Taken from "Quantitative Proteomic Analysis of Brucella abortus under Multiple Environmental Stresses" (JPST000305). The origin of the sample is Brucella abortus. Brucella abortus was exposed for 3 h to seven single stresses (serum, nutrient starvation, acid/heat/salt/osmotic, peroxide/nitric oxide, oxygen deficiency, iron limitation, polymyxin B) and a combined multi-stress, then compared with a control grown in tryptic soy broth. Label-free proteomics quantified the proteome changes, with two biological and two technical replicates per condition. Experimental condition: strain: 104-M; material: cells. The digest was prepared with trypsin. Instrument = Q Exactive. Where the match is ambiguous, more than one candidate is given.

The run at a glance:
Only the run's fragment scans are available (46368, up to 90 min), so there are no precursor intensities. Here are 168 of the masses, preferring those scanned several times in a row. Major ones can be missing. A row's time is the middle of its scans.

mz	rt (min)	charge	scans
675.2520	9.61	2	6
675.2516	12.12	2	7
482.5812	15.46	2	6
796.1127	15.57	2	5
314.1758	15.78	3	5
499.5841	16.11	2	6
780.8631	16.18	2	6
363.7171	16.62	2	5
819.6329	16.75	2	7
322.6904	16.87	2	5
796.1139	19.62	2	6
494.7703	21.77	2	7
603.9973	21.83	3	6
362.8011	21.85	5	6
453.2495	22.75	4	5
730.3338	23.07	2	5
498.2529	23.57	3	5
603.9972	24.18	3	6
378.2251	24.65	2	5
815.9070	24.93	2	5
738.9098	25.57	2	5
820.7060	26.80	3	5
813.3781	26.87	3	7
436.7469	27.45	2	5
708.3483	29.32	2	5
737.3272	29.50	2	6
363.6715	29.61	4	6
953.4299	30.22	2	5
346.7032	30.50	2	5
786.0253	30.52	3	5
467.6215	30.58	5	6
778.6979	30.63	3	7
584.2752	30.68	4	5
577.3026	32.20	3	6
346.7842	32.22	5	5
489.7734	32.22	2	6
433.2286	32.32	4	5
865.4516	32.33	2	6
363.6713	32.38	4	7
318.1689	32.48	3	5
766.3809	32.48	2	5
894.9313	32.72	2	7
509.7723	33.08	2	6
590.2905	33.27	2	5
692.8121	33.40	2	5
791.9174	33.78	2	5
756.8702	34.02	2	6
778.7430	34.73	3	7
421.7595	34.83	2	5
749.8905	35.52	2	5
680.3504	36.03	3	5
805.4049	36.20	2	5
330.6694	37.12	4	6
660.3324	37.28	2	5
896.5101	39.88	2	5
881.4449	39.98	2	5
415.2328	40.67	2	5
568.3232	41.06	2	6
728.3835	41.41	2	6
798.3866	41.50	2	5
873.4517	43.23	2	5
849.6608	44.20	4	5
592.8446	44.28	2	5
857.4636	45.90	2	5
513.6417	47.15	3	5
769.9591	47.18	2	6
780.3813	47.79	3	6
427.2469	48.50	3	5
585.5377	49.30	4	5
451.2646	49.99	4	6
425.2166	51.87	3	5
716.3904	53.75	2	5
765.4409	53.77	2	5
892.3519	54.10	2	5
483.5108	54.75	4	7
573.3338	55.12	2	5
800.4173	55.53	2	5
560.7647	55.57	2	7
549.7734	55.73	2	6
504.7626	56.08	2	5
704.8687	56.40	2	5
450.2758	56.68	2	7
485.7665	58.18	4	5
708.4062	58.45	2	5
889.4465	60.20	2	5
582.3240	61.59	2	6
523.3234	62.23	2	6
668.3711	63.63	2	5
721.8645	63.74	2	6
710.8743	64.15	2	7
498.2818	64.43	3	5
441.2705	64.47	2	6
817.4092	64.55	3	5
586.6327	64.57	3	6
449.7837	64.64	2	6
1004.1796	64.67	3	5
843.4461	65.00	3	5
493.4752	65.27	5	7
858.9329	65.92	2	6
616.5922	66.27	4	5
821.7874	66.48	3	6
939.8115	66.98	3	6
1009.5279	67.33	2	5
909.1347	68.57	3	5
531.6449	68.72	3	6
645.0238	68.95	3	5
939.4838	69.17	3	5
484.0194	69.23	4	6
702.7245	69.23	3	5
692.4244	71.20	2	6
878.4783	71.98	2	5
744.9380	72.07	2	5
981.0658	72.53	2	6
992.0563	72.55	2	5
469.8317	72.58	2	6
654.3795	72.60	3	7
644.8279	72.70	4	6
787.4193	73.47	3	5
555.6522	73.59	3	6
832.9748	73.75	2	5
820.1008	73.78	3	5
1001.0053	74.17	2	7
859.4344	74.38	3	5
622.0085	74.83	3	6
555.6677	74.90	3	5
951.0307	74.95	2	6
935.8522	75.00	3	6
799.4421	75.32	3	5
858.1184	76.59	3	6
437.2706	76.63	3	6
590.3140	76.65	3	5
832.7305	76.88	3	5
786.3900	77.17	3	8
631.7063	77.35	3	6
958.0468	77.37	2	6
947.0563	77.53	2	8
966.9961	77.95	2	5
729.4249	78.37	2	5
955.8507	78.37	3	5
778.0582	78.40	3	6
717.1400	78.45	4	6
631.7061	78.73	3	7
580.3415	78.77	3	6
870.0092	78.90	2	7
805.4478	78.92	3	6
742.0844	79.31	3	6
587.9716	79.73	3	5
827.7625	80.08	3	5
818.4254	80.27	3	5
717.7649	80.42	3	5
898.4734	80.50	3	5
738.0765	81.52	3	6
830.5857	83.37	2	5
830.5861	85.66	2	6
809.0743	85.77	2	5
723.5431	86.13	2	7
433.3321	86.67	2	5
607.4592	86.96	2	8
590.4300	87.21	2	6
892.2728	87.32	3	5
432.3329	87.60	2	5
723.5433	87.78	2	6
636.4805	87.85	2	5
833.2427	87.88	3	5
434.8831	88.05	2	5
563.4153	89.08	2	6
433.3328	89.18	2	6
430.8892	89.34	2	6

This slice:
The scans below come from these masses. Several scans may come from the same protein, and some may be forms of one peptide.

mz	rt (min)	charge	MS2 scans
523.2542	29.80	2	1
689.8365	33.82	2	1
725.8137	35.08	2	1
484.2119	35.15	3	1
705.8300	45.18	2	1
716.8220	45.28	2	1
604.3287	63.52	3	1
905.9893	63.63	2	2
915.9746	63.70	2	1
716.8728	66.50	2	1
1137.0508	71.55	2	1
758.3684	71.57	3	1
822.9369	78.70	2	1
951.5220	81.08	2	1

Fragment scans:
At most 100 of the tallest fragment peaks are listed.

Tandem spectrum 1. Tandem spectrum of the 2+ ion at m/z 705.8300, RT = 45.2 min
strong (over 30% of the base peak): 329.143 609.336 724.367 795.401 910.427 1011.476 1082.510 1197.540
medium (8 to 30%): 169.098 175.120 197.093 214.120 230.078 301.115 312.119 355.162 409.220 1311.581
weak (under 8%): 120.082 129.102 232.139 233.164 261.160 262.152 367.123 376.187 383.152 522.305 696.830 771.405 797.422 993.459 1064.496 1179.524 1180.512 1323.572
Assigned peaks: 175.120 [y1 +R] | 262.152 [y2 +S] | 409.220 [y3 +F] | 522.305 [y4 +L] | 609.336 [y5 +S] | 724.367 [y6 +D] | 795.401 [y7 +A] | 910.427 [y8 +D] | 1011.476 [y9 +T] | 1082.510 [y10 +A] | 1197.540 [y11 +D] | 1311.581 [y12 +N] | 214.120 [b2 +VN] | 329.143 [b3 +D] | 993.459 [y9-H2O] | 1064.496 [y10-H2O] | 1179.524 [y11-H2O] | 1180.512 [y11-NH3] | 197.093 [b2-NH3] | 312.119 [b3-NH3] | 383.152 [b4-NH3] | 696.830 [parent-H2O++] | 230.078 [internal ND] | 233.164 [internal LF-CO] | 261.160 [internal LF] | 301.115 [internal NDA] | 120.082 [immonium F]
Plausible peptides:
#1 VNDATDADSLFSR (very high)
From: DNA gyrase subunit B (gyrB, Q57FP6)

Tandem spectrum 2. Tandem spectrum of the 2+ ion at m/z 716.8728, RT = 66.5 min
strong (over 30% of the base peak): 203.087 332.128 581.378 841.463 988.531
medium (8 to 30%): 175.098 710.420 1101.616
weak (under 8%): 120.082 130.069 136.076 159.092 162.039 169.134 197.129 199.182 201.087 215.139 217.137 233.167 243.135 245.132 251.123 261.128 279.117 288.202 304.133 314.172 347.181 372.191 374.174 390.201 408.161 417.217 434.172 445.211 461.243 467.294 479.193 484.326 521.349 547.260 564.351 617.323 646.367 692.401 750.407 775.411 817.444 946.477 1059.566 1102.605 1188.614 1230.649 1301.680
Assigned peaks: 288.202 [y2 +LR] | 484.326 [y4 +PV] | 581.378 [y5 +P] | 710.420 [y6 +E] | 841.463 [y7 +M] | 988.531 [y8 +F] | 1101.616 [y9 +I] | 1230.649 [y10 +E] | 203.087 [b2 +MA] | 332.128 [b3 +E] | 445.211 [b4 +I] | 467.294 [y4-NH3] | 564.351 [y5-NH3] | 304.133 [a3] | 417.217 [a4] | 169.134 [internal PV-CO] | 197.129 [internal PV] | 201.087 [internal AE] | 215.139 [internal EI-CO] | 243.135 [internal EI] | 251.123 [internal FM-CO] | 279.117 [internal FM] | 314.172 [internal AEI] | 372.191 [internal EIF-H2O] | 390.201 [internal EIF] | 408.161 [internal FME] | 461.243 [internal AEIF] | 120.082 [immonium F]
Plausible peptides:
#1 MAEIFMEPPVLR (very high)
From: DNA gyrase subunit B (gyrB, Q57FP6)

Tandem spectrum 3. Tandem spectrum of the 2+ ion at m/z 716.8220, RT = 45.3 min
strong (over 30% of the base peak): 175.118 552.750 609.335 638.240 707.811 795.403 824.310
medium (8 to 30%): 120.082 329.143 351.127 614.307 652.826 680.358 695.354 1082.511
Assigned peaks: 175.118 [y1 +R] | 609.335 [y5] | 795.403 [y7 +AD] | 1082.511 [y10 +ATD] | 351.127 [b3 +VND[+21.9819]] | 638.240 [b6 +ATD] | 824.310 [b8 +AD] | 707.811 [parent-H2O++] | 120.082 [immonium F]
Plausible peptides:
#1 VNDATDADSLFSR + a sodium ion in place of a proton (+21.982 Da) (site open) (low)
From: DNA gyrase subunit B (gyrB, Q57FP6), if the peptide is right

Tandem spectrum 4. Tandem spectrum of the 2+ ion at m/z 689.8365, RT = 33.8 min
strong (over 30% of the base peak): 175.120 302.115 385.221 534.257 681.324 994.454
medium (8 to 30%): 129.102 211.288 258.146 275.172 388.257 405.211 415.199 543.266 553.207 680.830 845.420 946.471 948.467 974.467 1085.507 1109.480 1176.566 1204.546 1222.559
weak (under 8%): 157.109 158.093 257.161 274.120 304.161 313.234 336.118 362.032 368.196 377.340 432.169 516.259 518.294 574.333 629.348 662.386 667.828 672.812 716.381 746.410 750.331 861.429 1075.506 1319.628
Assigned peaks: 175.120 [y1 +R] | 304.161 [y2 +E] | 405.211 [y3 +T] | 534.257 [y4 +E] | 750.331 [y6 +SE] | 994.454 [y8 +MI] | 1109.480 [y9 +D] | 1222.559 [y10 +L] | 385.221 [b3 +RLD] | 516.259 [b4 +M] | 629.348 [b5 +I] | 716.381 [b6 +S] | 845.420 [b7 +E] | 974.467 [b8 +E] | 1075.506 [b9 +T] | 1204.546 [b10 +E] | 157.109 [y1-H2O] | 158.093 [y1-NH3] | 368.196 [b3-NH3] | 946.471 [a8] | 1176.566 [a10] | 680.830 [parent-H2O++] | 681.324 [parent-NH3++]
Plausible peptides:
#1 RLDMISEETER (very high)
From: DNA gyrase subunit B (gyrB, Q57FP6)
Probable co-eluting peptide: YMHSDIDTLER/2 at m/z 690.32, with 432.169 [b3] | 518.294 [y4] | 746.410 [y6] | 861.429 [y7] | 948.467 [y8]

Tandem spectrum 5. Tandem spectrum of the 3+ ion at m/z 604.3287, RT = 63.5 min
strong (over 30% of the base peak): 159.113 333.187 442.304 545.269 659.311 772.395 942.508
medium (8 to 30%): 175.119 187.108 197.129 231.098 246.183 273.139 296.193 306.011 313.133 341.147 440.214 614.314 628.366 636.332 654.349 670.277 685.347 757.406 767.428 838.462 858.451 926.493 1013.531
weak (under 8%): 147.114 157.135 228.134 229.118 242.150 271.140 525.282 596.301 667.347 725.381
Assigned peaks: 175.119 [y1 +R] | 333.187 [y3 +AS] | 545.269 [y5 +PD] | 273.139 [y5++] | 659.311 [y6 +N] | 772.395 [y7 +L] | 942.508 [y9 +GL] | 1013.531 [y10 +A] | 187.108 [b2 +SV] | 614.314 [b6] | 685.347 [b7 +A] | 926.493 [b10 +IAG] | 596.301 [b6-H2O] | 667.347 [b7-H2O] | 159.113 [a2] | 228.134 [internal LN] | 229.118 [internal VE] | 242.150 [internal IAG] | 271.140 [internal QAA] | 440.214 [internal LNPD]
Plausible peptides:
#1 SVVEQAAIAGLLNPDASR (very high)
From: DNA gyrase subunit B (gyrB, Q57FP6)
Probable co-eluting peptide: LPDQVTLAITEADPVVK/3 at m/z 603.67, with 147.114 [y1] | 246.183 [y2] | 442.304 [y4] | 628.366 [y6] | 654.349 [b6] | 757.406 [y7] | 767.428 [b7] | 838.462 [b8] | 858.451 [y8]

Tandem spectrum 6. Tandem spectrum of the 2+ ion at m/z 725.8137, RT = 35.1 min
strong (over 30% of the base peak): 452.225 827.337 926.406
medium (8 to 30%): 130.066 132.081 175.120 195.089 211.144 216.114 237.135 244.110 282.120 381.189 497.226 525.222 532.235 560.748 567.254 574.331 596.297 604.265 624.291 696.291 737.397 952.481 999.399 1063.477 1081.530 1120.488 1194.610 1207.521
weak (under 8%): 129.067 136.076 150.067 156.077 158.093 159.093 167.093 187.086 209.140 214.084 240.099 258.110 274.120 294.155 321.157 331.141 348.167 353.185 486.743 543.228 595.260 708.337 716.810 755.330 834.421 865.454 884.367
Assigned peaks: 175.120 [y1 +R] | 452.225 [y4 +GGY] | 567.254 [y5 +D] | 696.291 [y6 +E] | 827.337 [y7 +M] | 926.406 [y8 +V] | 532.235 [y9++ +H] | 1120.488 [y10 +G] | 560.748 [y10++] | 1207.521 [y11 +S] | 604.265 [y11++] | 244.110 [b2 +GW] | 331.141 [b3 +S] | 525.222 [b5 +GH] | 624.291 [b6 +V] | 755.330 [b7 +M] | 884.367 [b8 +E] | 999.399 [b9 +D] | 158.093 [y1-NH3] | 321.157 [y2-NH3] | 595.260 [y11-H2O++] | 216.114 [a2] | 497.226 [a5] | 596.297 [a6] | 716.810 [parent-H2O++] | 167.093 [internal GH-CO] | 195.089 [internal GH] | 209.140 [internal HV-CO] | 237.135 [internal HV] | 274.120 [internal WS] | 282.120 [internal SGH] | 294.155 [internal GHV] | 381.189 [internal SGHV] | 136.076 [immonium Y] | 159.093 [immonium W]
Plausible peptides:
#1 GWSGHVMEDGGYR (very high)
From: DNA gyrase subunit B (gyrB, Q57FP6)
Probable co-eluting peptide: EQIESQYGQITR/2 at m/z 726.36, with 258.110 [b2] | 574.331 [y5] | 737.397 [y6] | 865.454 [y7] | 952.481 [y8] | 1063.477 [b9] | 1081.530 [y9] | 1194.610 [y10]

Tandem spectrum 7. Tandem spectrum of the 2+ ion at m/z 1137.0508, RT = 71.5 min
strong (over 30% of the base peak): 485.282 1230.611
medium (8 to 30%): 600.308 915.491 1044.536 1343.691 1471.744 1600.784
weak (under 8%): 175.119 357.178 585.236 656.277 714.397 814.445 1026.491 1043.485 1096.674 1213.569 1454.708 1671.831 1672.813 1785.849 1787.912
Assigned peaks: 175.119 [y1 +R] | 485.282 [y4 +PNV] | 600.308 [y5 +D] | 814.445 [y7 +TL] | 915.491 [y8 +T] | 1044.536 [y9 +E] | 1230.611 [y10 +W] | 1343.691 [y11 +L] | 1471.744 [y12 +Q] | 1600.784 [y13 +E] | 1671.831 [y14 +A] | 1785.849 [y15 +N] | 357.178 [b4] | 1043.485 [b10] | 1213.569 [y10-NH3] | 1454.708 [y12-NH3] | 585.236 [b6-NH3] | 656.277 [b7-NH3]
Plausible peptides:
#1 GLGEMNAEQLWETTLDPNVR (very high)
From: DNA gyrase subunit B (gyrB, Q57FP6)

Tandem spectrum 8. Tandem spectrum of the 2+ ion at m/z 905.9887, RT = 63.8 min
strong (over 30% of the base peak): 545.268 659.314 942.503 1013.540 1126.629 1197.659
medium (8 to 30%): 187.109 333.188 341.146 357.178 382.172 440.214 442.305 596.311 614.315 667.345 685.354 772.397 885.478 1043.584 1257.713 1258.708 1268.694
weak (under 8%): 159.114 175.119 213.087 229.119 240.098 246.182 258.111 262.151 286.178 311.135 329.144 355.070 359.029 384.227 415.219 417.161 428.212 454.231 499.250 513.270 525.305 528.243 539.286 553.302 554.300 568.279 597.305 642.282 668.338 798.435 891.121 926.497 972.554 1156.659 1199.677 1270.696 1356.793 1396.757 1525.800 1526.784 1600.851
Same neutral mass as scan 5, in a different charge state and at about the same time. Recurring here: that scan's b10, y1, y3, y5, y6, y7, y9 and y10.
Assigned peaks: 175.119 [y1 +R] | 262.151 [y2 +S] | 333.188 [y3 +A] | 545.268 [y5 +PD] | 659.314 [y6 +N] | 772.397 [y7 +L] | 885.478 [y8 +L] | 942.503 [y9 +G] | 1013.540 [y10 +A] | 1126.629 [y11 +I] | 1197.659 [y12 +A] | 1268.694 [y13 +A] | 1396.757 [y14 +Q] | 1525.800 [y15 +E] | 187.109 [b2 +SV] | 286.178 [b3 +V] | 415.219 [b4 +E] | 614.315 [b6 +QA] | 685.354 [b7 +A] | 798.435 [b8 +I] | 926.497 [b10 +AG] | 528.243 [y5-NH3] | 642.282 [y6-NH3] | 596.311 [b6-H2O] | 667.345 [b7-H2O] | 159.114 [a2] | 213.087 [internal PD] | 229.119 [internal VE] | 240.098 [internal EQ-H2O] | 258.111 [internal EQ] | 311.135 [internal EQA-H2O] | 329.144 [internal EQA] | 357.178 [internal VEQ] | 384.227 [internal QAAI] | 428.212 [internal VEQA] | 440.214 [internal LNPD]
Plausible peptides:
#1 SVVEQAAIAGLLNPDASR (very high)
From: DNA gyrase subunit B (gyrB, Q57FP6)

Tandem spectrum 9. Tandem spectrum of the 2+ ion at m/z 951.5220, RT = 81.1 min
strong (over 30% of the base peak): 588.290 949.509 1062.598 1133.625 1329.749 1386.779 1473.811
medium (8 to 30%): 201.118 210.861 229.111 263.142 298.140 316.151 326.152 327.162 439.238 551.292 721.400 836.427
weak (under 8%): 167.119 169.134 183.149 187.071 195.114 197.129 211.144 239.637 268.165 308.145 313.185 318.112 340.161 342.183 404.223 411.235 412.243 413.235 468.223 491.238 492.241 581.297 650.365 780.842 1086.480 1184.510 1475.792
Assigned peaks: 404.223 [y4] | 551.292 [y5 +F] | 650.365 [y6 +V] | 721.400 [y7 +A] | 836.427 [y8 +D] | 949.509 [y9 +L] | 1062.598 [y10 +L] | 1133.625 [y11 +A] | 1329.749 [y13 +PV] | 1386.779 [y14 +G] | 1473.811 [y15 +S] | 316.151 [b3 +VES] | 298.140 [b3-H2O] | 169.134 [internal PV-CO] | 187.071 [internal DA] | 197.129 [internal PV] | 268.165 [internal PVA]
Plausible peptides:
#1 VESLSGPVALLDAVFATGR (very high)
From: DNA gyrase subunit B (gyrB, Q57FP6)

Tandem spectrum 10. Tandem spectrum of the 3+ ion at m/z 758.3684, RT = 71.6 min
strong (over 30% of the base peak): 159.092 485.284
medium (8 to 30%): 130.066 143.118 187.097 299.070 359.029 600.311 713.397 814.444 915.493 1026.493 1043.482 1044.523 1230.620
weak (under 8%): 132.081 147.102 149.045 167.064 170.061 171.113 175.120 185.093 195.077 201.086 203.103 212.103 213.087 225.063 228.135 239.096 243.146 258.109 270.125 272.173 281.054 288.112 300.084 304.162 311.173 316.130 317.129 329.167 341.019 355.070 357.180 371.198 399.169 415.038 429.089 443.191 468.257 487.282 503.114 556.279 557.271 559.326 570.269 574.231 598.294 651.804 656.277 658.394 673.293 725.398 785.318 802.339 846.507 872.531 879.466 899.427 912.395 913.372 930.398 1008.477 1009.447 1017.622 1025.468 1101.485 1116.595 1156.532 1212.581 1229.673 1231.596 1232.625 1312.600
Same neutral mass as scan 7, in a different charge state and at about the same time. Shared peaks include that scan's b10, y1, y4, y5, y7, y8, y9 and y10.
Assigned peaks: 175.120 [y1 +R] | 485.284 [y4 +PNV] | 243.146 [y4++] | 600.311 [y5 +D] | 713.397 [y6 +L] | 814.444 [y7 +T] | 915.493 [y8 +T] | 1044.523 [y9 +E] | 1230.620 [y10 +W] | 171.113 [b2 +GL] | 228.135 [b3 +G] | 357.180 [b4 +E] | 673.293 [b7 +MNA] | 802.339 [b8 +E] | 930.398 [b9 +Q] | 1043.482 [b10 +L] | 468.257 [y4-NH3] | 656.277 [b7-NH3] | 785.318 [b8-NH3] | 912.395 [b9-H2O] | 913.372 [b9-NH3] | 1025.468 [b10-H2O] | 143.118 [a2] | 185.093 [internal DP-CO] | 201.086 [internal AE] | 203.103 [internal TT] | 212.103 [internal PN] | 213.087 [internal DP] | 258.109 [internal EQ] | 311.173 [internal PNV] | 316.130 [internal WE] | 317.129 [internal MNA] | 443.191 [internal NAEQ] | 557.271 [internal EQLW] | 159.092 [immonium W]
Plausible peptides:
#1 GLGEMNAEQLWETTLDPNVR (very high)
From: DNA gyrase subunit B (gyrB, Q57FP6)
Probable co-eluting peptide: HDGIFLSEAEGVGLPVVYLGAK/3 at m/z 757.74, with 570.269 [b5] | 846.507 [y8] | 899.427 [b8] | 1156.532 [b11]

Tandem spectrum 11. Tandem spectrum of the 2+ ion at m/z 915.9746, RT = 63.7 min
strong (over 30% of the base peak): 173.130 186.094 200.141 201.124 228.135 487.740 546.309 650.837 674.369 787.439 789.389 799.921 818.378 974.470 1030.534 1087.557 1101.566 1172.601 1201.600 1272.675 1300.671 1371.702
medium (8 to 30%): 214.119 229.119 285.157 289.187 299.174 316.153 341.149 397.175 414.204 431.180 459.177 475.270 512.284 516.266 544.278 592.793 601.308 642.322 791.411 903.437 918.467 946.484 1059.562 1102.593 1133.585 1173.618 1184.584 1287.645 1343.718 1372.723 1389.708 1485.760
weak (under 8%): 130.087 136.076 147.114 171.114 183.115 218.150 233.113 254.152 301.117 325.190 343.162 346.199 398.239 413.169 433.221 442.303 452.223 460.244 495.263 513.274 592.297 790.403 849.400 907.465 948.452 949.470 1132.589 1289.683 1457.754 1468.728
Assigned peaks: 233.113 [y2 +DV] | 346.199 [y3 +L] | 460.244 [y4 +N] | 433.221 [b3 +REF] | 546.309 [b4 +I] | 674.369 [b5 +Q] | 789.389 [b6 +D] | 903.437 [b7 +N] | 974.470 [b8 +A] | 487.740 [b8++] | 1087.557 [b9 +L] | 544.278 [b9++] | 1201.600 [b10 +N] | 601.308 [b10++] | 1300.671 [b11 +V] | 650.837 [b11++] | 1371.702 [b12 +A] | 1485.760 [b13 +N] | 799.921 [b14++ +L] | 513.274 [y5-H2O] | 1184.584 [b10-NH3] | 592.297 [b10-H2O++] | 592.793 [b10-NH3++] | 642.322 [b11-NH3++] | 1468.728 [b13-NH3] | 791.411 [b14-NH3++] | 946.484 [a8] | 1059.562 [a9] | 1272.675 [a11] | 1343.718 [a12] | 1457.754 [a13] | 907.465 [parent-NH3++] | 171.114 [internal VA] | 200.141 [internal LN-CO] | 214.119 [internal NV] | 228.135 [internal LN] | 229.119 [internal LD] | 285.157 [internal NVA] | 299.174 [internal NAL] | 301.117 [internal DNA] | 343.162 [internal NLD] | 398.239 [internal ALNV]
Plausible peptides:
#1 REFIQDNALNVANLDV (very high)
From: DNA gyrase subunit B (gyrB, Q57FP6)
Probable co-eluting peptide: SIDDLDAAIVNNDWAAK/2 at m/z 915.95, with 147.114 [y1] | 201.124 [b2] | 218.150 [y2] | 289.187 [y3] | 316.153 [b3] | 431.180 [b4] | 475.270 [y4] | 818.378 [y7] | 1030.534 [y9] | 1101.566 [y10] | 1287.645 [y12]

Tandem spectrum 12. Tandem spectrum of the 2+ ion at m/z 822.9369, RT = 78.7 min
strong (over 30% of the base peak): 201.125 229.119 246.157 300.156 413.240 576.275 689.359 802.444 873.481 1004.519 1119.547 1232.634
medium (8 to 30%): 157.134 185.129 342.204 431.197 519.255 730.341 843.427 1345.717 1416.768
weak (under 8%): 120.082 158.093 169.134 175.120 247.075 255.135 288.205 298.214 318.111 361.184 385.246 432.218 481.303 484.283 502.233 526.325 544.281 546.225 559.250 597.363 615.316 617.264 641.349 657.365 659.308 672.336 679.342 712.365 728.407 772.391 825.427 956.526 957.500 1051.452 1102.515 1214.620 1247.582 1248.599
Assigned peaks: 175.120 [y1 +R] | 246.157 [y2 +A] | 361.184 [y3 +D] | 432.218 [y4 +A] | 519.255 [y5 +S] | 576.275 [y6 +G] | 689.359 [y7 +L] | 802.444 [y8 +L] | 873.481 [y9 +A] | 1004.519 [y10 +M] | 1119.547 [y11 +D] | 1232.634 [y12 +L] | 1345.717 [y13 +I] | 229.119 [b2 +DI] | 300.156 [b3 +A] | 413.240 [b4 +I] | 526.325 [b5 +L] | 641.349 [b6 +D] | 772.391 [b7 +M] | 843.427 [b8 +A] | 158.093 [y1-NH3] | 559.250 [y6-NH3] | 672.336 [y7-NH3] | 1102.515 [y11-NH3] | 1214.620 [y12-H2O] | 825.427 [b8-H2O] | 201.125 [a2] | 385.246 [a4] | 157.134 [internal IA-CO] | 185.129 [internal IA] | 247.075 [internal DM] | 298.214 [internal IAI] | 318.111 [internal DMA] | 342.204 [internal ILD] | 431.197 [internal LDMA]
Plausible peptides:
#1 DIAILDMALLGSADAR (very high)
From: DNA gyrase subunit B (gyrB, Q57FP6)

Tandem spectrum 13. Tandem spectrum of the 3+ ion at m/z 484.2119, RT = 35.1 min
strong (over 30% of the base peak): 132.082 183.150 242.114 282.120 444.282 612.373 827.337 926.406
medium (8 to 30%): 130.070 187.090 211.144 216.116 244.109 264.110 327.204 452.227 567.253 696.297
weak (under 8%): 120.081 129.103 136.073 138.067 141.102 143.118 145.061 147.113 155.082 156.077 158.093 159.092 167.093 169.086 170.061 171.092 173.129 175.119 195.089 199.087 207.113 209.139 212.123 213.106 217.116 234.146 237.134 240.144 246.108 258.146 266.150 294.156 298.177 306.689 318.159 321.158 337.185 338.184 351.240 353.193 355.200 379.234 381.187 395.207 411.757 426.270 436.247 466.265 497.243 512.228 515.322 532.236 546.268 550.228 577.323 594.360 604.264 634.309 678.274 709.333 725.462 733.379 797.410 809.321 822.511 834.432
Same neutral mass as scan 6, at another charge and at about the same time. Shared peaks include scan 6's y1, y4, y5, y6, y7, y8, y9++ and y11++.
Assigned peaks: 175.119 [y1 +R] | 338.184 [y2 +Y] | 395.207 [y3 +G] | 452.227 [y4 +G] | 567.253 [y5 +D] | 696.297 [y6 +E] | 827.337 [y7 +M] | 926.406 [y8 +V] | 532.236 [y9++ +H] | 604.264 [y11++ +SG] | 244.109 [b2 +GW] | 158.093 [y1-NH3] | 321.158 [y2-NH3] | 550.228 [y5-NH3] | 809.321 [y7-H2O] | 216.116 [a2] | 264.110 [internal SGH-H2O] | 282.120 [internal SGH] | 294.156 [internal GHV] | 381.187 [internal SGHV] | 159.092 [immonium W]
Plausible peptides:
#1 GWSGHVMEDGGYR (very high)
From: DNA gyrase subunit B (gyrB, Q57FP6)

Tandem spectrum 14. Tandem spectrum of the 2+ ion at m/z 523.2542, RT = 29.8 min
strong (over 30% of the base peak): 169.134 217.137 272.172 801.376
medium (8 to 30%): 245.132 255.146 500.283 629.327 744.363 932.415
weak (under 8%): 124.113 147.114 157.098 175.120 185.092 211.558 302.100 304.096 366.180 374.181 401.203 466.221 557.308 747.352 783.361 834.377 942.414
Assigned peaks: 175.120 [y1 +R] | 272.172 [y2 +P] | 500.283 [y4 +VE] | 629.327 [y5 +E] | 801.376 [y7 +GD] | 932.415 [y8 +M] | 245.132 [b2 +LM] | 255.146 [y2-NH3] | 783.361 [y7-H2O] | 217.137 [a2] | 302.100 [internal GDE] | 304.096 [internal MGD]
Plausible peptides:
#1 LMGDEVEPR (very high)
From: DNA gyrase subunit B (gyrB, Q57FP6)

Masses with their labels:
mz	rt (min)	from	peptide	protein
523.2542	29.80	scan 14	LMGDEVEPR	gyrB
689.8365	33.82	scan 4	RLDMISEETER	gyrB
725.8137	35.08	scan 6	GWSGHVMEDGGYR	gyrB
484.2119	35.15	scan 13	GWSGHVMEDGGYR	gyrB
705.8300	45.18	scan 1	VNDATDADSLFSR	gyrB
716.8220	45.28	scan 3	VNDATDADSLFSR with a sodium ion in place of a proton (+21.982 Da); the site is not settled (only a guess)	gyrB, if the peptide is right
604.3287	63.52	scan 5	SVVEQAAIAGLLNPDASR	gyrB
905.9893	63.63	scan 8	SVVEQAAIAGLLNPDASR	gyrB
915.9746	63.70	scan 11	REFIQDNALNVANLDV	gyrB
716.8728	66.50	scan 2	MAEIFMEPPVLR	gyrB
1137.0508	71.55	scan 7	GLGEMNAEQLWETTLDPNVR	gyrB
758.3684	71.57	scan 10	GLGEMNAEQLWETTLDPNVR	gyrB
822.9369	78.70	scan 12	DIAILDMALLGSADAR	gyrB
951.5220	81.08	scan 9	VESLSGPVALLDAVFATGR	gyrB

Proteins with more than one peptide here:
- Scans 1, 2, 4, 5, 6, 7, 8, 9, 10, 11, 12, 13 and 14: 10 peptides of DNA gyrase subunit B (gyrB, Q57FP6). These scans cover residues 614-631, 646-669, 679-694, 703-714, 719-737, 747-766 and 773-810 of its 810 residues. Scan 3 may belong here too.